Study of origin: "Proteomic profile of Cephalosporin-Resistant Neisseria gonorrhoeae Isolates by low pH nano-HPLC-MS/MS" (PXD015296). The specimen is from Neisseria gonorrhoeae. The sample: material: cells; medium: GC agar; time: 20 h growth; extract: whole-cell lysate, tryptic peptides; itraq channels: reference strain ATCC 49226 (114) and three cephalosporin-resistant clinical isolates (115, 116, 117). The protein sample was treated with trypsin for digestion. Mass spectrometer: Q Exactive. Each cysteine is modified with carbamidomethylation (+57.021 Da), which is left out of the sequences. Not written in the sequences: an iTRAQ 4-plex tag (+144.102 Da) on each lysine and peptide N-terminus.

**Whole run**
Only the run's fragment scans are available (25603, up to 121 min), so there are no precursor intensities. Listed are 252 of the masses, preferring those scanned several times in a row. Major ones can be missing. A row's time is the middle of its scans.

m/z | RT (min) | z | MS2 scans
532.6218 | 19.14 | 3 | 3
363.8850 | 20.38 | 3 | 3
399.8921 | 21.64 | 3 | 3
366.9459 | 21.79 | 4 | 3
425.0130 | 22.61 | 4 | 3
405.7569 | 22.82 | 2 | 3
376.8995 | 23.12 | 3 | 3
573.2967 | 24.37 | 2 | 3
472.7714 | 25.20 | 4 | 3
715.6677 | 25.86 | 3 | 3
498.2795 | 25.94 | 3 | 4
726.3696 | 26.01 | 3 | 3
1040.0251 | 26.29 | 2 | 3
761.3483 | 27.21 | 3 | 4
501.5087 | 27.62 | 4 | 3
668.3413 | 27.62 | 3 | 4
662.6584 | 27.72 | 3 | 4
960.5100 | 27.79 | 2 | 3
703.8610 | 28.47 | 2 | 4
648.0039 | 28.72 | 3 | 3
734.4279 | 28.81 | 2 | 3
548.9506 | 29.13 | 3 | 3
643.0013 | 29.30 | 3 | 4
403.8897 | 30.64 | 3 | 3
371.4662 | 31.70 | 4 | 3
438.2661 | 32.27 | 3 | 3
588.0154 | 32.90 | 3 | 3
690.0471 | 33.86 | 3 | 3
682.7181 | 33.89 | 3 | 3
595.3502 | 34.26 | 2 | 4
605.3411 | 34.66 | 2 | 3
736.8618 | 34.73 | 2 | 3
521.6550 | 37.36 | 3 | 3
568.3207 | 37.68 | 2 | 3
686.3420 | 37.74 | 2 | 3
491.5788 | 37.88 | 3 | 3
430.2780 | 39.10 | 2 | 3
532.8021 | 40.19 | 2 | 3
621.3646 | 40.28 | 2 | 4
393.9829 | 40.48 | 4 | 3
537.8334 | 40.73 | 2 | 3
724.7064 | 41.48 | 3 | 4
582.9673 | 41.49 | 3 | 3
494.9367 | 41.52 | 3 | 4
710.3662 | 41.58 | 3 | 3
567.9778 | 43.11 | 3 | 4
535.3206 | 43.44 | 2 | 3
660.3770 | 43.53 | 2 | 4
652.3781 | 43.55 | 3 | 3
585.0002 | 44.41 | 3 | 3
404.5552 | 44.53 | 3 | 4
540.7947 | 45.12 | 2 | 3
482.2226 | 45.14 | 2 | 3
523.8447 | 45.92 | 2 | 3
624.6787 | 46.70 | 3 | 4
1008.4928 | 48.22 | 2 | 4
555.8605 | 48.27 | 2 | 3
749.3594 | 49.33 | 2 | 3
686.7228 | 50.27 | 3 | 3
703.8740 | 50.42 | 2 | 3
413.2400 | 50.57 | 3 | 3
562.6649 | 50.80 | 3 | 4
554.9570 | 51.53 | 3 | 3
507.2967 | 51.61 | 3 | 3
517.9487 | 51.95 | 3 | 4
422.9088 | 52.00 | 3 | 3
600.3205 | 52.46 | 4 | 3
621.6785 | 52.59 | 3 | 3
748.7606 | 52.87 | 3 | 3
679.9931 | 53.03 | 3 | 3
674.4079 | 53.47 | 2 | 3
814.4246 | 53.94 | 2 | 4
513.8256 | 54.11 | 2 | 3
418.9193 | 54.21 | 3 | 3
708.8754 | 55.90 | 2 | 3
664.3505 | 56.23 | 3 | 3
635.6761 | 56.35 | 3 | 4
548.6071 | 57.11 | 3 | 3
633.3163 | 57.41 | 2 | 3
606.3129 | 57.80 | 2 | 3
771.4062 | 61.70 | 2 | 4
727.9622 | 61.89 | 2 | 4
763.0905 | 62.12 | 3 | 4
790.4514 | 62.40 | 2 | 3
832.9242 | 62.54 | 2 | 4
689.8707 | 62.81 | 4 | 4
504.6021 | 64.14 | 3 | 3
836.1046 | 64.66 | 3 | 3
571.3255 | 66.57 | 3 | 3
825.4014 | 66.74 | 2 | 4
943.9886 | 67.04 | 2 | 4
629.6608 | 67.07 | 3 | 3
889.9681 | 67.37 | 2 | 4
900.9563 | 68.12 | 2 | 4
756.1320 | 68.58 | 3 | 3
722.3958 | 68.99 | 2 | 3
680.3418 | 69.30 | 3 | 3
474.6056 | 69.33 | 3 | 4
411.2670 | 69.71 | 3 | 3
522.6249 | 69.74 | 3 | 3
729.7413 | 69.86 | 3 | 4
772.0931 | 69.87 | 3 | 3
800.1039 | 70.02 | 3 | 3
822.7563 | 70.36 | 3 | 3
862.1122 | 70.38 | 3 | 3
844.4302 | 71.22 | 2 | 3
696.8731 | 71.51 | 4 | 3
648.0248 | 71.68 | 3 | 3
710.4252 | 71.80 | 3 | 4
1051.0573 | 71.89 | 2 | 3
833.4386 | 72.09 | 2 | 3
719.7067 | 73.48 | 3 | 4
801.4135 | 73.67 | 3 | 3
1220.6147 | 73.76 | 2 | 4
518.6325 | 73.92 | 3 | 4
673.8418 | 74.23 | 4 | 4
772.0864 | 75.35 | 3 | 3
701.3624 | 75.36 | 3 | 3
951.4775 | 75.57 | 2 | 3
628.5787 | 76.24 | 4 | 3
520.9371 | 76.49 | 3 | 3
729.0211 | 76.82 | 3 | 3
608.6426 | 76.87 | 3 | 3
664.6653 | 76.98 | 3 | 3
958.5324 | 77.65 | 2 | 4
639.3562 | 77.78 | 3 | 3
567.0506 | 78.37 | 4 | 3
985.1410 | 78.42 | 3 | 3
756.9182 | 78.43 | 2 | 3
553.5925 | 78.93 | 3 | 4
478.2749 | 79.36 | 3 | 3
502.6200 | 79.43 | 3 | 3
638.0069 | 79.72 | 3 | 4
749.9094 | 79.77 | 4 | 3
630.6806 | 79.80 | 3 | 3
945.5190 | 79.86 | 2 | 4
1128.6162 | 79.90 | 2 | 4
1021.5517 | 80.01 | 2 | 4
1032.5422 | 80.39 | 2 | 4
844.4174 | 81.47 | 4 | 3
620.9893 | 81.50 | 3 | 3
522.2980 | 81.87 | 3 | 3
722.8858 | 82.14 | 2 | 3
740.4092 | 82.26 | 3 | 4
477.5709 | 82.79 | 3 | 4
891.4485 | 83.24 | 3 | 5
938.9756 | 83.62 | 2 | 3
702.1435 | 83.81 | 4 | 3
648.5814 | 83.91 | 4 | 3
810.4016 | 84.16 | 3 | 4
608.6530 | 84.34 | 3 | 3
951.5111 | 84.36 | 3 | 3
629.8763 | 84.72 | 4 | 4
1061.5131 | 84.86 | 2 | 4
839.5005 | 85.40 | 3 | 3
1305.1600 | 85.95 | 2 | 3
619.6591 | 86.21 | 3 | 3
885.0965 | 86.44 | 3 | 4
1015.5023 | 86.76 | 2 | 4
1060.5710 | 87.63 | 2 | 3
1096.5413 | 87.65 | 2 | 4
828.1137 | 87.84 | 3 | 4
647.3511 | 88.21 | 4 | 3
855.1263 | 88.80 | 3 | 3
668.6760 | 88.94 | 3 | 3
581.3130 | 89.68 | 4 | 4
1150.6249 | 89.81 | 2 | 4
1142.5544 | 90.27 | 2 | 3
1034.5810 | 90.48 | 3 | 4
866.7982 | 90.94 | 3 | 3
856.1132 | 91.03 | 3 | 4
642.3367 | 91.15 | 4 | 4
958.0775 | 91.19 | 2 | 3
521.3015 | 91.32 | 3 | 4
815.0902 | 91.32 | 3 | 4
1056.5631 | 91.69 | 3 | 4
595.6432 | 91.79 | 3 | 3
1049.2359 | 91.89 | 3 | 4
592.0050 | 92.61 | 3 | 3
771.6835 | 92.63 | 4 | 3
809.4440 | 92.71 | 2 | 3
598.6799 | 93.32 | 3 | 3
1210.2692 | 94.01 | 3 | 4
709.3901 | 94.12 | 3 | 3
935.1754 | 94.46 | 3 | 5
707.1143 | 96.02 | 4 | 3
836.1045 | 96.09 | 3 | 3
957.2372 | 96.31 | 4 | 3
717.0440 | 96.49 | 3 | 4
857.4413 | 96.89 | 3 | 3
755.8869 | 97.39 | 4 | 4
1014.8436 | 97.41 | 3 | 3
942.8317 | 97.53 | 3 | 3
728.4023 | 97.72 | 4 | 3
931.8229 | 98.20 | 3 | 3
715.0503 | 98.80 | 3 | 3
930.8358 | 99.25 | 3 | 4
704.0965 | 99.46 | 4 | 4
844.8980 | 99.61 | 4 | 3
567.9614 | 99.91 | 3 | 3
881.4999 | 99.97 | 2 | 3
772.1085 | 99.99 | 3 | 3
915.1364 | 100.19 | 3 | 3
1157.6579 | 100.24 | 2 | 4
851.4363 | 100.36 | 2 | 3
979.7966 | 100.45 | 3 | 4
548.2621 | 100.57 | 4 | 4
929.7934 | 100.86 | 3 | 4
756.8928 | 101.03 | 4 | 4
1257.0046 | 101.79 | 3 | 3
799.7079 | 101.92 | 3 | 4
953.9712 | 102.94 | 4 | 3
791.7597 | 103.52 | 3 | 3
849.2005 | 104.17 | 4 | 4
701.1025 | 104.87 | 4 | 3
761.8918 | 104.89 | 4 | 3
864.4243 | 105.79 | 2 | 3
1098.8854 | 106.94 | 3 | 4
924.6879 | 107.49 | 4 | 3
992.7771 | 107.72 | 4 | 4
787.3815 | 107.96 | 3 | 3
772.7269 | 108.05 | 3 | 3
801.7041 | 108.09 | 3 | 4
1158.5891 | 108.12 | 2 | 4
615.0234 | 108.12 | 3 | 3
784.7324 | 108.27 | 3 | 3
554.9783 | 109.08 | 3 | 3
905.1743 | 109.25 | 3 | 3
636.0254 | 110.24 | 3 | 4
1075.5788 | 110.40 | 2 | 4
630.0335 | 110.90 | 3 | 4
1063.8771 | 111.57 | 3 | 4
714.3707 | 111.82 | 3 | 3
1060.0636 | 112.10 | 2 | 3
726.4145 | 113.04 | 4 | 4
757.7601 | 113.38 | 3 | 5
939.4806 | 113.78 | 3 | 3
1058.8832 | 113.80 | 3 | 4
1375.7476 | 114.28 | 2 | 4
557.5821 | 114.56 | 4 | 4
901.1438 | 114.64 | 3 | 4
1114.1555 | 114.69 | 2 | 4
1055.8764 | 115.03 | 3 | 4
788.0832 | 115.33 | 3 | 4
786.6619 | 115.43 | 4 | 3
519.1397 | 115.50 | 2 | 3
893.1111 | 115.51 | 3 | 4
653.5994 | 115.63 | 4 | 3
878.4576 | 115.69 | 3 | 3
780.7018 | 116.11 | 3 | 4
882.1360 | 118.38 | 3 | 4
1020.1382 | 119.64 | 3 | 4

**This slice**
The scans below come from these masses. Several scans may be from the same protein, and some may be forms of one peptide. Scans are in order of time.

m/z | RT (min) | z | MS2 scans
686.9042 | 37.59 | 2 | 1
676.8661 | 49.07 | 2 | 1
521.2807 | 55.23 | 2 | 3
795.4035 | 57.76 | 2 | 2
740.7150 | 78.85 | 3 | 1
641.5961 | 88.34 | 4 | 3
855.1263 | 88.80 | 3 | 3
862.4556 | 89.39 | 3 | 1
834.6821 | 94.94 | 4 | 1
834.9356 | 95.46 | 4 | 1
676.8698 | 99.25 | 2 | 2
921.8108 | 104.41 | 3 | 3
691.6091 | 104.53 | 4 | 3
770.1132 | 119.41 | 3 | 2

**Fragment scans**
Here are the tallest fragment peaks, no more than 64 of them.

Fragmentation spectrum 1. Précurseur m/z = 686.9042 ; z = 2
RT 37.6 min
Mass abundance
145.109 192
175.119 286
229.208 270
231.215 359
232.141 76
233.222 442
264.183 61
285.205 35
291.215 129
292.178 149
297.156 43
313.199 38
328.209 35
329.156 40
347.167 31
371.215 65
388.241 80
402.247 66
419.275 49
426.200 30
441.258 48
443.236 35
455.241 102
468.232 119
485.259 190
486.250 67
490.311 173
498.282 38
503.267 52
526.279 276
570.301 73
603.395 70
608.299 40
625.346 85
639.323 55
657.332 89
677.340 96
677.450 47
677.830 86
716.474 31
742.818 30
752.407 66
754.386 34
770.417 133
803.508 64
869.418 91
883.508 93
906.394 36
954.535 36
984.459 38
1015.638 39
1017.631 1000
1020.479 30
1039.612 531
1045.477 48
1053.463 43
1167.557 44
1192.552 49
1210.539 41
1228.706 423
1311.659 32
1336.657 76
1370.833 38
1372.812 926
Annotated peaks: whole tag (145.109); a2 (285.205); y1 (291.215); b2 (313.199); y2-NH3 (402.247); y2 (419.275); b3 (441.258); y3 (490.311); b4 (570.301); y4 (603.395); b5-H2O (639.323); b5 (657.332); y5 (716.474); b6-H2O (752.407); b6 (770.417); y6 (803.508); b7 (883.508); b8 (954.535); precursor (1372.812)
Hits:
1) PAQESLIAQK - 99%
Source protein: Chromosome partition protein Smc (smc, A0A7H9WPD7)

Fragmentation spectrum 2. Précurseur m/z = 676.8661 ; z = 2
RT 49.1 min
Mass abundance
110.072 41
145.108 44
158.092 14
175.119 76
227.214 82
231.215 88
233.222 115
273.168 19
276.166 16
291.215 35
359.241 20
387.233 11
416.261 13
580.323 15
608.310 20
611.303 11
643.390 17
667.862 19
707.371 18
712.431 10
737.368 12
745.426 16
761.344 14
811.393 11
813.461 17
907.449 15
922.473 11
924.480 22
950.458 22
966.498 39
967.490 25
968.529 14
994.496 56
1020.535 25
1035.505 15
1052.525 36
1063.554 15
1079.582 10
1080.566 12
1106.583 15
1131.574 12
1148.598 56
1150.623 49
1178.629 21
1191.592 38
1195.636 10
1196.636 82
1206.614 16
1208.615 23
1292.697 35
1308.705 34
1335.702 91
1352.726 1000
Annotated peaks: whole tag (145.108); y1-NH3 (158.092); y1 (175.119); b1 (273.168); y3 (359.241); a4 (580.323); b4 (608.310); precursor-H2O^2 (667.862); b5 (707.371); y7 (745.426); y9-NH3 (950.458); a8 (966.498); y9 (967.490); b8 (994.496); y10-NH3 (1063.554); y10 (1080.566); a10 (1150.623); b10 (1178.629); precursor (1352.726)
Hits:
1) QLAEVGTEIAR and a sodium ion in place of a proton (+21.982 Da), position not fixed by the fragments - 40%
Source protein: Replicative DNA helicase (dnaB, A0AB74EGB5), if the peptide is right

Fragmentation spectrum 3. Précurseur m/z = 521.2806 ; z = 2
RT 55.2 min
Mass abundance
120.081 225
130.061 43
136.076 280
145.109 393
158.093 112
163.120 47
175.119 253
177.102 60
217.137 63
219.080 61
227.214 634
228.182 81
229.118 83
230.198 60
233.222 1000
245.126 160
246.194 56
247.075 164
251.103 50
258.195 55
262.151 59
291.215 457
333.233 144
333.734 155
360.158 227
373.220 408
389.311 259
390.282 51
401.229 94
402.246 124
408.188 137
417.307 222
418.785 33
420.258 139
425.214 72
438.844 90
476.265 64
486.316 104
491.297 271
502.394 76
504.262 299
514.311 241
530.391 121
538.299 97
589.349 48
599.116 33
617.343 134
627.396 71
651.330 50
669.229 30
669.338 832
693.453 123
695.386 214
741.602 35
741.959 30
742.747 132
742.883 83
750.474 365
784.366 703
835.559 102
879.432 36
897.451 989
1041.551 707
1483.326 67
Annotated peaks: Y immonium (136.076); whole tag (145.109); y1-NH3 (158.093); y1 (175.119); a1 (230.198); y2-NH3 (245.126); b1 (258.195); y2 (262.151); internal-DML (360.158); b2 (373.220); y3-NH3 (408.188); y3 (425.214); a3 (476.265); b3 (504.262); y4 (538.299); a4 (589.349); b4 (617.343); y5-H2O (651.330); y5 (669.338); y6 (784.366); precursor (1041.551)
Hits:
1) IDMLYSR - 99%
Source protein: Replicative DNA helicase (dnaB, A0AB74EGB5)
Likely also present: KLYGIGFAEK (3+), giving y1 (291.215); y2 (420.258); y3 (491.297); b2 (530.391); b3 (693.453); y5 (695.386); b4 (750.474)

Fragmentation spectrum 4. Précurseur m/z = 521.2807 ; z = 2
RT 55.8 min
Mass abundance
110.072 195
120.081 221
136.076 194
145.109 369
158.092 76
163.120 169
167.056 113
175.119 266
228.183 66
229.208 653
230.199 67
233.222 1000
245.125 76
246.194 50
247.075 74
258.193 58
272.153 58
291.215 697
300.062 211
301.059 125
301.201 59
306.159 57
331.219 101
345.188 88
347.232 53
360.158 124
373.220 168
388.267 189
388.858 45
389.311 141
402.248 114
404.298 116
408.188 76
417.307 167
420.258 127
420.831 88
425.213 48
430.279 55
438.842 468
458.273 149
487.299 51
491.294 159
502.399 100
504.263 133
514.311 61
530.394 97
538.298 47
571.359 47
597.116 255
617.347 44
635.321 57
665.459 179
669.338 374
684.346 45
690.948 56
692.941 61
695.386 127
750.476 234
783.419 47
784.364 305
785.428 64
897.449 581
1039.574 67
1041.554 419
Same precursor as scan 3. Shared peaks include that scan's b2, b3, b4, y1, y3, y4, y5 and y6.
Annotated peaks: Y immonium (136.076); whole tag (145.109); y1-NH3 (158.092); y1 (175.119); a1 (230.199); y2-NH3 (245.125); b1 (258.193); b2 (373.220); y3-NH3 (408.188); y3 (425.213); b3 (504.263); y4 (538.298); b4 (617.347); y5 (669.338); y6 (784.364); precursor (1041.554)
Hits:
1) IDMLYSR - 99%
Source protein: Replicative DNA helicase (dnaB, A0AB74EGB5)

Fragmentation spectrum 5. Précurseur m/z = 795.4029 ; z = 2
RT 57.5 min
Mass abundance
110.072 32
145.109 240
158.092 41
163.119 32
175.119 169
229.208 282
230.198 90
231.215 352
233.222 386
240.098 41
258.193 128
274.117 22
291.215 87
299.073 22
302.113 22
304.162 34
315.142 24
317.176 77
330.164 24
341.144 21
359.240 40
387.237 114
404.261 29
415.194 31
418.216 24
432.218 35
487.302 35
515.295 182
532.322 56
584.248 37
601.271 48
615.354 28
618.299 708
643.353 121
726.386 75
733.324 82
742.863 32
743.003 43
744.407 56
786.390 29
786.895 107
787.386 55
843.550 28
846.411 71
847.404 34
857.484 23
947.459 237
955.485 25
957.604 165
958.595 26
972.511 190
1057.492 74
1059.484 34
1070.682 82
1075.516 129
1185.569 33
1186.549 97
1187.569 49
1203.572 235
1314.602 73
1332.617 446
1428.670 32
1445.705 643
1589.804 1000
Annotated peaks: whole tag (145.109); y1-NH3 (158.092); y1 (175.119); a1 (230.198); b1 (258.193); internal-DW-CO (274.117); internal-DW (302.113); y2 (304.162); internal-TLD (330.164); a2 (359.240); b2 (387.237); y3-NH3 (415.194); y3 (432.218); a3 (487.302); b3 (515.295); y4-NH3 (601.271); a4 (615.354); y4 (618.299); b4 (643.353); b5-H2O (726.386); y5 (733.324); b5 (744.407); precursor-NH3^2 (786.895); y6 (846.411); b6 (857.484); y7 (947.459); b7-NH3 (955.485); b7 (972.511); y8 (1075.516); y9-H2O (1185.569); y9-NH3 (1186.549); y9 (1203.572); y10-H2O (1314.602); y10 (1332.617); precursor (1589.804)
Hits:
1) LEQQTLDWQER - 99%
Source protein: Chromosome partition protein Smc (smc, A0A7H9WPD7)

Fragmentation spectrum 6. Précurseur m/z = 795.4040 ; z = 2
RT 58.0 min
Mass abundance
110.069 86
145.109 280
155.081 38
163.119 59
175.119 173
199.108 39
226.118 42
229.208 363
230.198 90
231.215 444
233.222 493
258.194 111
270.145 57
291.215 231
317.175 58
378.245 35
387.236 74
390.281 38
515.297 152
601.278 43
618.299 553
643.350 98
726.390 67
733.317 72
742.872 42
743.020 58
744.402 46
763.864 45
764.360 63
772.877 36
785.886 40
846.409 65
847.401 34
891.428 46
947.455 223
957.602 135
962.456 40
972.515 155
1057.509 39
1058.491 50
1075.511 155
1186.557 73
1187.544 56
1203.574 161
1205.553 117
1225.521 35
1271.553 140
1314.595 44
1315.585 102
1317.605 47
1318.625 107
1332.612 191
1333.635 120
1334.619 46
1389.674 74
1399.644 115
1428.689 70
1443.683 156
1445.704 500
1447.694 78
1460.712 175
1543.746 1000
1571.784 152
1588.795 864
Same precursor as scan 5. Shared peaks include scan 5's y1, y4, y5, y6, y7, y8, y9 and y10.
Annotated peaks: whole tag (145.109); y1 (175.119); a1 (230.198); b1 (258.194); b2 (387.236); b3 (515.297); y4-NH3 (601.278); y4 (618.299); b4 (643.350); b5-H2O (726.390); y5 (733.317); b5 (744.402); y6 (846.409); y7 (947.455); b7 (972.515); y8-H2O (1057.509); y8-NH3 (1058.491); y8 (1075.511); y9-NH3 (1186.557); y9 (1203.574); y10-H2O (1314.595); y10-NH3 (1315.585); y10 (1332.612)
Hits:
1) LEQQTLDWQER - 99%
Source protein: Chromosome partition protein Smc (smc, A0A7H9WPD7)

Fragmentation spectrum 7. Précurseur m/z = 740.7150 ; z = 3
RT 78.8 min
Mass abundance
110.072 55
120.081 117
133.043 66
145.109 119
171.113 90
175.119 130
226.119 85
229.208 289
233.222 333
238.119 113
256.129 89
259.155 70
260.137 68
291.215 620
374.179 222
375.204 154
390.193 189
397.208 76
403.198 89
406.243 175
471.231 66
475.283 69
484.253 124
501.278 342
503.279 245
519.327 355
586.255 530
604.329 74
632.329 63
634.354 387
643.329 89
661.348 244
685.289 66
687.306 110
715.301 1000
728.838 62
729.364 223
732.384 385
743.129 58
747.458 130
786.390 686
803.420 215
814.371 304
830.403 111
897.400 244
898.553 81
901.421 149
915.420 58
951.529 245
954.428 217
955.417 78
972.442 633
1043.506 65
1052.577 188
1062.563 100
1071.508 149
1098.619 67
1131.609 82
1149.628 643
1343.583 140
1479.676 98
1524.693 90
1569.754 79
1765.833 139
Annotated peaks: F immonium (120.081); whole tag (145.109); internal-PTG-H2O (238.119); internal-PTG (256.129); b1 (260.137); y1 (291.215); b2 (374.179); internal-PTGF (403.198); y2 (406.243); b3 (471.231); y3 (519.327); b4 (586.255); y4 (634.354); a5 (687.306); b5 (715.301); b6 (814.371); b7-H2O (897.400); b7 (915.420); y7 (951.529); b8-H2O (954.428); b8-NH3 (955.417); b8 (972.442); y8 (1052.577); b9 (1071.508); y9-H2O (1131.609); y9 (1149.628); b14-NH3 (1569.754)
Hits:
1) DNPDEVTGVPTGFIDLDK - 99%
Source protein: Replicative DNA helicase (dnaB, A0AB74EGB5)

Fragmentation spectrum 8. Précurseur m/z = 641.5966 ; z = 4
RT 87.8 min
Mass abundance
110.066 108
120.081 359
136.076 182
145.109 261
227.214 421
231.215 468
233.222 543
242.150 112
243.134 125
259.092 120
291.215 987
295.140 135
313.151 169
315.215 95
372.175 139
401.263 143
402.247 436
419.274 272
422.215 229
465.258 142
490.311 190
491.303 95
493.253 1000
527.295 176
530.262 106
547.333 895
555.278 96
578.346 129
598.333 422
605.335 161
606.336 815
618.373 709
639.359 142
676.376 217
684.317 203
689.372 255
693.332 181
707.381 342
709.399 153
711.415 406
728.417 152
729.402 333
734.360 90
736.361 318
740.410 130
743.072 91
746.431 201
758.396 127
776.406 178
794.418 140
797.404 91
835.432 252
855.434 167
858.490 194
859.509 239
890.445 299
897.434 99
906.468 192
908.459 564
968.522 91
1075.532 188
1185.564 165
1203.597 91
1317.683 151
Annotated peaks: Y immonium (136.076); whole tag (145.109); internal-QI (242.150); internal-IE (243.134); internal-EE (259.092); y1 (291.215); internal-PSQ-H2O (295.140); internal-PSQ (313.151); internal-IEE (372.175); y2-H2O (401.263); y2-NH3 (402.247); y2 (419.274); b2 (422.215); a3 (465.258); y3 (490.311); b3 (493.253); y4 (547.333); internal-PSQIE (555.278); a4 (578.346); b4 (606.336); y5 (618.373); internal-PSQIEE (684.317); b5-H2O (689.372); b5 (707.381); y6-NH3 (729.402); y6 (746.431); b6-H2O (776.406); b6 (794.418); y7 (859.509); b7-H2O (890.445); b7 (908.459)
Hits:
1) YNALTSNPSQIEEILQAGAQK - 99%
Source protein: Tryptophan--tRNA ligase (trpS, A0A4T9UN07)

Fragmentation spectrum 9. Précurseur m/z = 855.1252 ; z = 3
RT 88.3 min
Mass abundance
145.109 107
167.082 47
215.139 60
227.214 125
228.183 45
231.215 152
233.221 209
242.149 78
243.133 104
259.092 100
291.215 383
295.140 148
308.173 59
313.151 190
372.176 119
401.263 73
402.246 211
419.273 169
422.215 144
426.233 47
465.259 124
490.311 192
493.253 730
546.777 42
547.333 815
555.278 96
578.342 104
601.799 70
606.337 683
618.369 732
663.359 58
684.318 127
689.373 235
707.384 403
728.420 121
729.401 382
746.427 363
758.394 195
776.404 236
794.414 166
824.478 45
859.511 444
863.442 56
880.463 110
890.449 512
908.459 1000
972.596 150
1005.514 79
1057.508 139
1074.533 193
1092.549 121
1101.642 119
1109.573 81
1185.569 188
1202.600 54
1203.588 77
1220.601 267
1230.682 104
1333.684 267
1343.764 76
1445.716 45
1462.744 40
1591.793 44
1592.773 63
The same neutral mass as scan 8, in a different charge state and at about the same time. Shared peaks include scan 8's b7, y1, y2, y3, y4, y5, y6 and y7.
Annotated peaks: whole tag (145.109); internal-LT (215.139); internal-QI (242.149); internal-IE (243.133); internal-EE (259.092); y1 (291.215); internal-PSQ-H2O (295.140); b1 (308.173); internal-PSQ (313.151); internal-IEE (372.176); y2-H2O (401.263); y2-NH3 (402.246); y2 (419.273); b2 (422.215); internal-PSQI (426.233); a3 (465.259); y3 (490.311); b3 (493.253); y4 (547.333); internal-PSQIE (555.278); a4 (578.342); b4 (606.337); y5 (618.369); internal-PSQIEE (684.318); b5-H2O (689.373); b5 (707.384); y6-NH3 (729.401); y6 (746.427); b6-H2O (776.404); b6 (794.414); y7 (859.511); a7 (880.463); b7-H2O (890.449); b7 (908.459); y8 (972.596); b8 (1005.514); b9-H2O (1074.533); b9 (1092.549); y9 (1101.642); b10-H2O (1202.600); b10 (1220.601); y10 (1230.682); b11 (1333.684); y11 (1343.764)
Hits:
1) YNALTSNPSQIEEILQAGAQK - 99%
Source protein: Tryptophan--tRNA ligase (trpS, A0A4T9UN07)

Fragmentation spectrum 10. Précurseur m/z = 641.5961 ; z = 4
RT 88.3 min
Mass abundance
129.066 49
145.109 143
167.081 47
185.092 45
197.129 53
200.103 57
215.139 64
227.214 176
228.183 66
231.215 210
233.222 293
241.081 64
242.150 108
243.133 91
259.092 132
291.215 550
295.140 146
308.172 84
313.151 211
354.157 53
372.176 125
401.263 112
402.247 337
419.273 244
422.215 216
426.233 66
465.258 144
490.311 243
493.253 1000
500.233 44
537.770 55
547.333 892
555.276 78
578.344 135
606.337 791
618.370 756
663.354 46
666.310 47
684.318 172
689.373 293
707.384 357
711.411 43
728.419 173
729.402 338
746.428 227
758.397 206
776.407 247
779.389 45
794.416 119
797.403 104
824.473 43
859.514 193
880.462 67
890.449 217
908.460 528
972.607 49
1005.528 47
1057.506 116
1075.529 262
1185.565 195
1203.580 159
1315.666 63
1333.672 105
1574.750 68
The same neutral mass as scan 9, at another charge and at about the same time. Shared peaks include scan 9's b7, y1, y2, y3, y4, y5, y6 and y7.
Annotated peaks: internal-AG (129.066); whole tag (145.109); internal-PS-H2O (167.081); internal-PS (185.092); internal-LT-H2O (197.129); internal-QA (200.103); internal-LT (215.139); internal-EE-H2O (241.081); internal-QI (242.150); internal-IE (243.133); internal-EE (259.092); y1 (291.215); internal-PSQ-H2O (295.140); b1 (308.172); internal-PSQ (313.151); internal-IEE (372.176); y2-H2O (401.263); y2-NH3 (402.247); y2 (419.273); b2 (422.215); internal-PSQI (426.233); a3 (465.258); y3 (490.311); b3 (493.253); internal-QIEE (500.233); y4 (547.333); internal-PSQIE (555.276); a4 (578.344); b4 (606.337); y5 (618.370); internal-PSQIEE (684.318); b5-H2O (689.373); b5 (707.384); y6-NH3 (729.402); y6 (746.428); b6-H2O (776.407); b6 (794.416); y7 (859.514); a7 (880.462); b7-H2O (890.449); b7 (908.460); b10-NH3 (1203.580); b11-H2O (1315.666); b13-NH3 (1574.750)
Hits:
1) YNALTSNPSQIEEILQAGAQK - 99%
Source protein: Tryptophan--tRNA ligase (trpS, A0A4T9UN07)

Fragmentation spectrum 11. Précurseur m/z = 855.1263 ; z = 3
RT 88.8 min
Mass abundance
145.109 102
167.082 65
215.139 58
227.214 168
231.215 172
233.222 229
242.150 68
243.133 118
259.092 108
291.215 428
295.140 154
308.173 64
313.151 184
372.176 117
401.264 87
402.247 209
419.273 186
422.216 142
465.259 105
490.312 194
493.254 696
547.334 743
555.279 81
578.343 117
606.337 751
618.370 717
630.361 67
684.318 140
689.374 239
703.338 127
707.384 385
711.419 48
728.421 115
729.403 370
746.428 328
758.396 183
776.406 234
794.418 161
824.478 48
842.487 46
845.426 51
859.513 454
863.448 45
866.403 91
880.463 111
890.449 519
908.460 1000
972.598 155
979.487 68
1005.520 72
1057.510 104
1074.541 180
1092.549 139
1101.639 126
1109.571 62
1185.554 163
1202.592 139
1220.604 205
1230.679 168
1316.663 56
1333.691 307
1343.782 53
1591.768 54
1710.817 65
Same neutral mass as scan 8, in a different charge state. The peaks in common include scan 8's b7, y1, y2, y3, y4, y5, y6 and y7.
Annotated peaks: whole tag (145.109); internal-LT (215.139); internal-QI (242.150); internal-IE (243.133); internal-EE (259.092); y1 (291.215); internal-PSQ-H2O (295.140); b1 (308.173); internal-PSQ (313.151); internal-IEE (372.176); y2-H2O (401.264); y2-NH3 (402.247); y2 (419.273); b2 (422.216); a3 (465.259); y3 (490.312); b3 (493.254); y4 (547.334); internal-PSQIE (555.279); a4 (578.343); b4 (606.337); y5 (618.370); internal-PSQIEE (684.318); b5-H2O (689.374); b5 (707.384); y6-NH3 (729.403); y6 (746.428); b6-H2O (776.406); b6 (794.418); y7-NH3 (842.487); y7 (859.513); a7 (880.463); b7-H2O (890.449); b7 (908.460); y8 (972.598); b8 (1005.520); b9-H2O (1074.541); b9 (1092.549); y9 (1101.639); b10-H2O (1202.592); b10 (1220.604); y10 (1230.679); b11-NH3 (1316.663); b11 (1333.691); b13 (1591.768)
Hits:
1) YNALTSNPSQIEEILQAGAQK - 99%
Source protein: Tryptophan--tRNA ligase (trpS, A0A4T9UN07)

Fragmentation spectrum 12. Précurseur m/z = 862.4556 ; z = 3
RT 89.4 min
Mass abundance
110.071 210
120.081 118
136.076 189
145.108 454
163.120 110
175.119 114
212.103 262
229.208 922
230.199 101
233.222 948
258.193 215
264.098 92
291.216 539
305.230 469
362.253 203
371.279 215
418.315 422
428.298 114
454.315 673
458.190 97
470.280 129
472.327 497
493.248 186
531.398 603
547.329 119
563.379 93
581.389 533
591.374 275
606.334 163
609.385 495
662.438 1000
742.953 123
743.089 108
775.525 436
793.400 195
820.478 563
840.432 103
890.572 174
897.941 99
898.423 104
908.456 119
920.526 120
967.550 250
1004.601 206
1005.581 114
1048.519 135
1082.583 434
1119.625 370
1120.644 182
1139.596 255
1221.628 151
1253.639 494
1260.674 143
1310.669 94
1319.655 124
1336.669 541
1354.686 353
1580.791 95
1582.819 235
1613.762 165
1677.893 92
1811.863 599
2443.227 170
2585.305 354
Annotated peaks: Y immonium (136.076); whole tag (145.108); y1 (291.216); b3 (493.248); y4 (547.329); b4 (606.334); b7 (908.456); y19^2 (1082.583); y20^2 (1139.596); b13 (1613.762); y14 (1677.893)
Hits:
1) YNALTSNPSQIEEILQAGAQK with a sodium ion in place of a proton (+21.982 Da); the site is not settled - 30%
Source protein: Tryptophan--tRNA ligase (trpS, A0A4T9UN07), if the peptide is right

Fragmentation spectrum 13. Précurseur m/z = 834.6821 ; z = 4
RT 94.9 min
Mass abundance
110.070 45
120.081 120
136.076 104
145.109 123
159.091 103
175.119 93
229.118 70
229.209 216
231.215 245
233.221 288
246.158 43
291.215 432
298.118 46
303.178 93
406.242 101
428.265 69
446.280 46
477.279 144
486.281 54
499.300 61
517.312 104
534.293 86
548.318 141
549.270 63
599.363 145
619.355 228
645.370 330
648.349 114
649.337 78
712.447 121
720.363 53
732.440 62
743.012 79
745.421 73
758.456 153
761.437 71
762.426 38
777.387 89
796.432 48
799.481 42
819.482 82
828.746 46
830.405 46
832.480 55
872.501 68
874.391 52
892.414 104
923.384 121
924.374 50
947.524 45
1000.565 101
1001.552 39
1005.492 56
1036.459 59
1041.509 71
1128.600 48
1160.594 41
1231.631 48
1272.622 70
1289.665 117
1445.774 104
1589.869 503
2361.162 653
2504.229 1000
Annotated peaks: Y immonium (136.076); whole tag (145.109); W immonium (159.091); y1 (291.215); y2 (406.242); b3-H2O (428.265); b3 (446.280); y3 (477.279); b4-H2O (499.300); b4 (517.312); y4 (548.318); y5 (619.355); b5 (645.370); y6 (732.440); b6 (758.456); y7 (819.482); b7 (872.501); y8 (947.524); b8 (1000.565); b9 (1128.600)
Hits:
1) SLTAQLNQQQDLLDYAQWQQSLAAADK - 99%
Source protein: Chromosome partition protein Smc (smc, A0A7H9WPD7)

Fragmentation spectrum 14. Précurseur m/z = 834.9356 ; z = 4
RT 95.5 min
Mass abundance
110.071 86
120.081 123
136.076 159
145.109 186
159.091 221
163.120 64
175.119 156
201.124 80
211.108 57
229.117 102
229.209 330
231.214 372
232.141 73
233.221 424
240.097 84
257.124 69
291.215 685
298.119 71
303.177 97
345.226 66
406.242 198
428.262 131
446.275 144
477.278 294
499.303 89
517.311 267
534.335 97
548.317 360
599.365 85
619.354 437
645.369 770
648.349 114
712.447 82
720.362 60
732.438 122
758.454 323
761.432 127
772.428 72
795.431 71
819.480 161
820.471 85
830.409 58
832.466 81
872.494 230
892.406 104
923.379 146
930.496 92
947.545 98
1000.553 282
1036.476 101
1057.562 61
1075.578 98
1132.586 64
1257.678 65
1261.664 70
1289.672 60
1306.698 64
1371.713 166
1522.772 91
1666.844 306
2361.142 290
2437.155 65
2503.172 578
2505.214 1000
Annotated peaks: Y immonium (136.076); whole tag (145.109); W immonium (159.091); internal-SL (201.124); internal-DL (229.117); b1 (232.141); internal-QQ (257.124); y1 (291.215); b2 (345.226); y2 (406.242); b3-H2O (428.262); b3 (446.275); y3 (477.278); b4-H2O (499.303); b4 (517.311); y4 (548.317); y5 (619.354); b5 (645.369); y6 (732.438); b6 (758.454); b7 (872.494); y8-NH3 (930.496); b8 (1000.553); y9 (1075.578); y10 (1261.664); b11 (1371.713)
Hits:
1) SLTAQLNQQQDLLDYAQWQQSLAAADK selected as M+1 - 98%
Source protein: Chromosome partition protein Smc (smc, A0A7H9WPD7)

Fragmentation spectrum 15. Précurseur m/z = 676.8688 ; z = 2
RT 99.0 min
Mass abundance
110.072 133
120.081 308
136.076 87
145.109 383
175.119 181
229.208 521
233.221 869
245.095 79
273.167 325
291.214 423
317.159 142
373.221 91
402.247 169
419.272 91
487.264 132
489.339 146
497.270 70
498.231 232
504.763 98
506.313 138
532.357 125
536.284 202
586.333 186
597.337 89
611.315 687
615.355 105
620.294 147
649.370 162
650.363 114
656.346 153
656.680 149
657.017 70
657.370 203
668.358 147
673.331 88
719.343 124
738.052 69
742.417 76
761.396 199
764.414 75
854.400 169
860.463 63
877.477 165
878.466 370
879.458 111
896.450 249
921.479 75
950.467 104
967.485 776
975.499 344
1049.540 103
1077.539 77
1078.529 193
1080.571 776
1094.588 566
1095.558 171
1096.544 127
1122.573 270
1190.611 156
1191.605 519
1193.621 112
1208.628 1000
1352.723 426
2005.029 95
Annotated peaks: whole tag (145.109); y1 (175.119); b1 (273.167); b4 (586.333); y5 (611.315); precursor-NH3^2 (668.358); b6 (742.417); y8 (896.450); y9-NH3 (950.467); y9 (967.485); y10 (1080.571); precursor (1352.723)
Hits:
1) QLAEVGTEIAR and a sodium ion in place of a proton (+21.982 Da), position not fixed by the fragments - 90%
Source protein: Replicative DNA helicase (dnaB, A0AB74EGB5)

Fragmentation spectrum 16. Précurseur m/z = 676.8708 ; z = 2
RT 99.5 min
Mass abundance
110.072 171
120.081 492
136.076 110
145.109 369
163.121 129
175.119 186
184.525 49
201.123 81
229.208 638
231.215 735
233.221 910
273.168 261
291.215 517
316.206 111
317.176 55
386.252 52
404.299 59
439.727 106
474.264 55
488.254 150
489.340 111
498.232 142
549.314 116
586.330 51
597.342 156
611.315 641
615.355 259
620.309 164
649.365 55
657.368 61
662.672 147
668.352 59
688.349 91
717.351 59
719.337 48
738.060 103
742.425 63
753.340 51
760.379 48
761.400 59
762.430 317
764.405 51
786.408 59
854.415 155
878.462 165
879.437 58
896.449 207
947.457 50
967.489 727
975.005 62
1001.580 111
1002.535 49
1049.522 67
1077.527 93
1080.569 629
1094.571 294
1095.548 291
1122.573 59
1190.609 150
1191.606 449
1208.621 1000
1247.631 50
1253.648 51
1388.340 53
Same precursor as scan 15. Recurring here: that scan's b1, b4, b6, y1, y5, y8, y9 and y10.
Annotated peaks: whole tag (145.109); y1 (175.119); b1 (273.168); b2 (386.252); y8-H2O^2 (439.727); b4 (586.330); y5 (611.315); precursor-NH3^2 (668.352); b6 (742.425); y8 (896.449); y9 (967.489); y10 (1080.569)
Hits:
1) QLAEVGTEIAR and a sodium ion in place of a proton (+21.982 Da), position not fixed by the fragments - 90%
Source protein: Replicative DNA helicase (dnaB, A0AB74EGB5)

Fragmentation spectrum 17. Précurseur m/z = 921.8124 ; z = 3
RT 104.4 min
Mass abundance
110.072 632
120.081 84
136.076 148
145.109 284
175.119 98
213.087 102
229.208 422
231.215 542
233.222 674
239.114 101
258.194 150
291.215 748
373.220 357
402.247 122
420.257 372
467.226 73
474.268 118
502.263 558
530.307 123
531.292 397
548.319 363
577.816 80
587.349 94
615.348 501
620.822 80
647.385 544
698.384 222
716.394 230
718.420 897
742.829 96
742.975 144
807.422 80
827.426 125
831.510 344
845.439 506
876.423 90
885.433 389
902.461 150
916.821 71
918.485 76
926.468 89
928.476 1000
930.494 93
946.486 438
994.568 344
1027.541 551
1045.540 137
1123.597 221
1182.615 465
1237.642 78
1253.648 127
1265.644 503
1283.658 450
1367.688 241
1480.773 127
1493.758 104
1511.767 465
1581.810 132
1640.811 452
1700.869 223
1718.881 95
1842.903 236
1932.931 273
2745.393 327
Annotated peaks: H immonium (110.072); Y immonium (136.076); whole tag (145.109); internal-HT (239.114); b1 (258.194); y1 (291.215); b2 (373.220); y2-H2O (402.247); y2 (420.257); internal-ETVH (467.226); a3 (474.268); b3 (502.263); y3-H2O (530.307); y3-NH3 (531.292); y3 (548.319); a4 (587.349); b4 (615.348); y4 (647.385); b5-H2O (698.384); b5 (716.394); y5 (718.420); b6-H2O (827.426); y6 (831.510); b6 (845.439); b14-H2O^2 (876.423); b14^2 (885.433); a7 (918.485); b7-H2O (928.476); b7 (946.486); y7 (994.568); b8-H2O (1027.541); b9 (1182.615); b10-H2O (1265.644); b10 (1283.658); y10 (1367.688); y11 (1480.773); b12-H2O (1493.758); b12 (1511.767); y12 (1581.810); b13 (1640.811); y13-H2O (1700.869); y13 (1718.881); b15 (1932.931)
Hits:
1) LDELTETVHTLDEEYIAVQEK - 99%
Source protein: Chromosome partition protein Smc (smc, A0A7H9WPD7)

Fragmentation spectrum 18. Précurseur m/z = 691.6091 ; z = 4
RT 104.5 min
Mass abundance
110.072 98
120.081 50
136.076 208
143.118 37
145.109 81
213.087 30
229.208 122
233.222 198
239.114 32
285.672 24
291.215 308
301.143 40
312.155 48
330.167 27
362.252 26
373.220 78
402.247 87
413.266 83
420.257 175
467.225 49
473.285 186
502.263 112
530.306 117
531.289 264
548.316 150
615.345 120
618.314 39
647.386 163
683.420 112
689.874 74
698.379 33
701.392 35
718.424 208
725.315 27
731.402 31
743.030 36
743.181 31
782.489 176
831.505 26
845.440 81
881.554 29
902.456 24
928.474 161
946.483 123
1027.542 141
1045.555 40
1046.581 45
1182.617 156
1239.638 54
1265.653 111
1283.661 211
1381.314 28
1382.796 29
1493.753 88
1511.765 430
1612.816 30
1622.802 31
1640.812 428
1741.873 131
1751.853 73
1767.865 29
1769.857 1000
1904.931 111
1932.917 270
Same neutral mass as scan 17, at another charge and at about the same time. Recurring here: scan 17's b13, b15, y1, y2, y3, y4, y5 and y6.
Annotated peaks: H immonium (110.072); Y immonium (136.076); whole tag (145.109); internal-HT (239.114); y1 (291.215); internal-ETV-H2O (312.155); internal-ETV (330.167); b2 (373.220); y2-H2O (402.247); y2 (420.257); internal-ETVH (467.225); b3 (502.263); y3-H2O (530.306); y3-NH3 (531.289); y3 (548.316); b4 (615.345); y9-NH3^2 (618.314); y4 (647.386); b11-H2O^2 (689.874); b5-H2O (698.379); y5-NH3 (701.392); y5 (718.424); y6 (831.505); b6 (845.440); b7-H2O (928.474); b7 (946.483); b8-H2O (1027.542); b8 (1045.555); b9 (1182.617); b10-H2O (1265.653); b10 (1283.661); b12-H2O (1493.753); b12 (1511.765); a13 (1612.816); b13-H2O (1622.802); b13 (1640.812); a14 (1741.873); b14-H2O (1751.853); b14 (1769.857); a15 (1904.931); b15 (1932.917)
Hits:
1) LDELTETVHTLDEEYIAVQEK - 99%
Source protein: Chromosome partition protein Smc (smc, A0A7H9WPD7)

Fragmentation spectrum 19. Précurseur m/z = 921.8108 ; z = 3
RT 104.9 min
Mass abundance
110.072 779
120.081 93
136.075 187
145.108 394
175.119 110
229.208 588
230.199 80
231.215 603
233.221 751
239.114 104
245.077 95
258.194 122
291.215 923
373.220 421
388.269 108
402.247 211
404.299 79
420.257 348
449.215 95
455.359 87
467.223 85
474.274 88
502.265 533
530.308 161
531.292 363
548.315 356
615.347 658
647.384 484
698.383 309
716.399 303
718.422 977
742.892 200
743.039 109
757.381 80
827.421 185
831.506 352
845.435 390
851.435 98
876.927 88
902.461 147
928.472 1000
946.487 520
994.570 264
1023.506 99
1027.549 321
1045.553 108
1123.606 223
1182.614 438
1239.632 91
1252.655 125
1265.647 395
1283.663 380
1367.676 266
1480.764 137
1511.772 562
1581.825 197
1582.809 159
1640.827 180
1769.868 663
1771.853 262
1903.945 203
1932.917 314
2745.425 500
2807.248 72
The same neutral mass as scan 18, in a different charge state and at about the same time. The peaks in common include that scan's b14, b15, y1, y2, y3, y4, y5 and y6.
Annotated peaks: H immonium (110.072); Y immonium (136.075); whole tag (145.108); a1 (230.199); internal-HT (239.114); internal-DE (245.077); b1 (258.194); y1 (291.215); b2 (373.220); y2-H2O (402.247); y2 (420.257); internal-ETVH (467.223); a3 (474.274); b3 (502.265); y3-H2O (530.308); y3-NH3 (531.292); y3 (548.315); b4 (615.347); y4 (647.384); b5-H2O (698.383); b5 (716.399); y5 (718.422); b6-H2O (827.421); y6 (831.506); b6 (845.435); y13-NH3^2 (851.435); b7-H2O (928.472); b7 (946.487); y7 (994.570); b16^2 (1023.506); b8-H2O (1027.549); b8 (1045.553); y8 (1123.606); b9 (1182.614); y9 (1252.655); b10-H2O (1265.647); b10 (1283.663); y10 (1367.676); y11 (1480.764); b12 (1511.772); y12 (1581.825); b13 (1640.827); b14 (1769.868); b15 (1932.917)
Hits:
1) LDELTETVHTLDEEYIAVQEK - 99%
Source protein: Chromosome partition protein Smc (smc, A0A7H9WPD7)

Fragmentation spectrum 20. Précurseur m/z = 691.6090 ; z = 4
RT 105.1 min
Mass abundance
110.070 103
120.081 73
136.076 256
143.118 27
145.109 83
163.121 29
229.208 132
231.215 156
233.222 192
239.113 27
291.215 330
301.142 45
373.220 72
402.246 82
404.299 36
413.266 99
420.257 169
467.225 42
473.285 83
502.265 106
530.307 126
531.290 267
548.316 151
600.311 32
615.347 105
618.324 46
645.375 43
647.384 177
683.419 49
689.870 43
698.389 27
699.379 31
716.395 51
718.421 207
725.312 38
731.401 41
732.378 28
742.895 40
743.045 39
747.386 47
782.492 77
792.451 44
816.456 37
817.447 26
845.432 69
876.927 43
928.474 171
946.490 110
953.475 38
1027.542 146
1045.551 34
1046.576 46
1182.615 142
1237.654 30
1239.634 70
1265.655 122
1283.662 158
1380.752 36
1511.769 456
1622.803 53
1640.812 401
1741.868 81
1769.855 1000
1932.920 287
Same precursor as scan 18. Shared peaks include that scan's b13, b14, b15, y1, y2, y3, y4 and y5.
Annotated peaks: H immonium (110.070); Y immonium (136.076); whole tag (145.109); internal-HT (239.113); y1 (291.215); b2 (373.220); y2-H2O (402.246); y2 (420.257); internal-ETVH (467.225); b3 (502.265); y3-H2O (530.307); y3-NH3 (531.290); y3 (548.316); b4 (615.347); y4 (647.384); b11-H2O^2 (689.870); b5-H2O (698.389); b5 (716.395); y5 (718.421); y11-NH3^2 (732.378); b12-H2O^2 (747.386); a6 (817.447); b6 (845.432); b7-H2O (928.474); b7 (946.490); b8-H2O (1027.542); b8 (1045.551); b9 (1182.615); b10-H2O (1265.655); b10 (1283.662); b12 (1511.769); b13-H2O (1622.803); b13 (1640.812); a14 (1741.868); b14 (1769.855); b15 (1932.920)
Hits:
1) LDELTETVHTLDEEYIAVQEK - 99%
Source protein: Chromosome partition protein Smc (smc, A0A7H9WPD7)

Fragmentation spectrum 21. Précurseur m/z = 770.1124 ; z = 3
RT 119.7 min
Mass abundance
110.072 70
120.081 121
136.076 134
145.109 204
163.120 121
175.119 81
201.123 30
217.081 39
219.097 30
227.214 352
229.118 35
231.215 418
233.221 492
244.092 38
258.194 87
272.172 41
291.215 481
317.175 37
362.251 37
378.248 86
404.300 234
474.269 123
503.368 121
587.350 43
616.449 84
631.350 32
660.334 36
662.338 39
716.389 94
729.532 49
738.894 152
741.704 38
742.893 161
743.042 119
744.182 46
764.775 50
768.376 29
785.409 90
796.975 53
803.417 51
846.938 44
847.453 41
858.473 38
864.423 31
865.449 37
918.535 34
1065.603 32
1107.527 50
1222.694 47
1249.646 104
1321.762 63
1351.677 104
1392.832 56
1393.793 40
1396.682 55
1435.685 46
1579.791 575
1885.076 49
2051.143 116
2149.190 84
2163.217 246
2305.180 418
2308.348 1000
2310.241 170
Annotated peaks: nothing assigned
Hits: none found

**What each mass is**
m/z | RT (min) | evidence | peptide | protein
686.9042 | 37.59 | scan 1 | PAQESLIAQK | smc
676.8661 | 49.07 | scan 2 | QLAEVGTEIAR with a sodium ion in place of a proton (+21.982 Da) (unlocalised) (only a guess) | dnaB, if the peptide is right
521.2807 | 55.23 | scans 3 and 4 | IDMLYSR | dnaB
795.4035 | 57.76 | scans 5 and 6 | LEQQTLDWQER | smc
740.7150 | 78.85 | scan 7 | DNPDEVTGVPTGFIDLDK | dnaB
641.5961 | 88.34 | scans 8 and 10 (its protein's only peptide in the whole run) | YNALTSNPSQIEEILQAGAQK | trpS (rests on one peptide)
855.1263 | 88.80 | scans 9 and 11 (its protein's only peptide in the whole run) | YNALTSNPSQIEEILQAGAQK | trpS (rests on one peptide)
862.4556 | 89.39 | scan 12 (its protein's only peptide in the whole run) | YNALTSNPSQIEEILQAGAQK, carrying a sodium ion in place of a proton (+21.982 Da) at an undetermined site (only a guess) | trpS, if the peptide is right (rests on one peptide)
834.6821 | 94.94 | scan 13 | SLTAQLNQQQDLLDYAQWQQSLAAADK | smc
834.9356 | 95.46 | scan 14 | SLTAQLNQQQDLLDYAQWQQSLAAADK selected as M+1 | smc
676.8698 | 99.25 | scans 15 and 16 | QLAEVGTEIAR with a sodium ion in place of a proton (+21.982 Da); the site is not settled | dnaB
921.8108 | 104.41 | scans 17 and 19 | LDELTETVHTLDEEYIAVQEK | smc
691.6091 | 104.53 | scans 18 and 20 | LDELTETVHTLDEEYIAVQEK | smc
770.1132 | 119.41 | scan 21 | no label | -

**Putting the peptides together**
- Scans 1, 5, 6, 13, 14, 17, 18, 19 and 20: 4 peptides of Chromosome partition protein Smc (smc, A0A7H9WPD7). These scans cover residues 220-246, 645-654, 821-831 and 852-872 of its 1161 residues.
- Scans 3, 4, 7, 15 and 16: 3 peptides of Replicative DNA helicase (dnaB, A0AB74EGB5). These scans cover residues 127-137 and 186-210 of its 468 residues. Scan 2 may belong here too.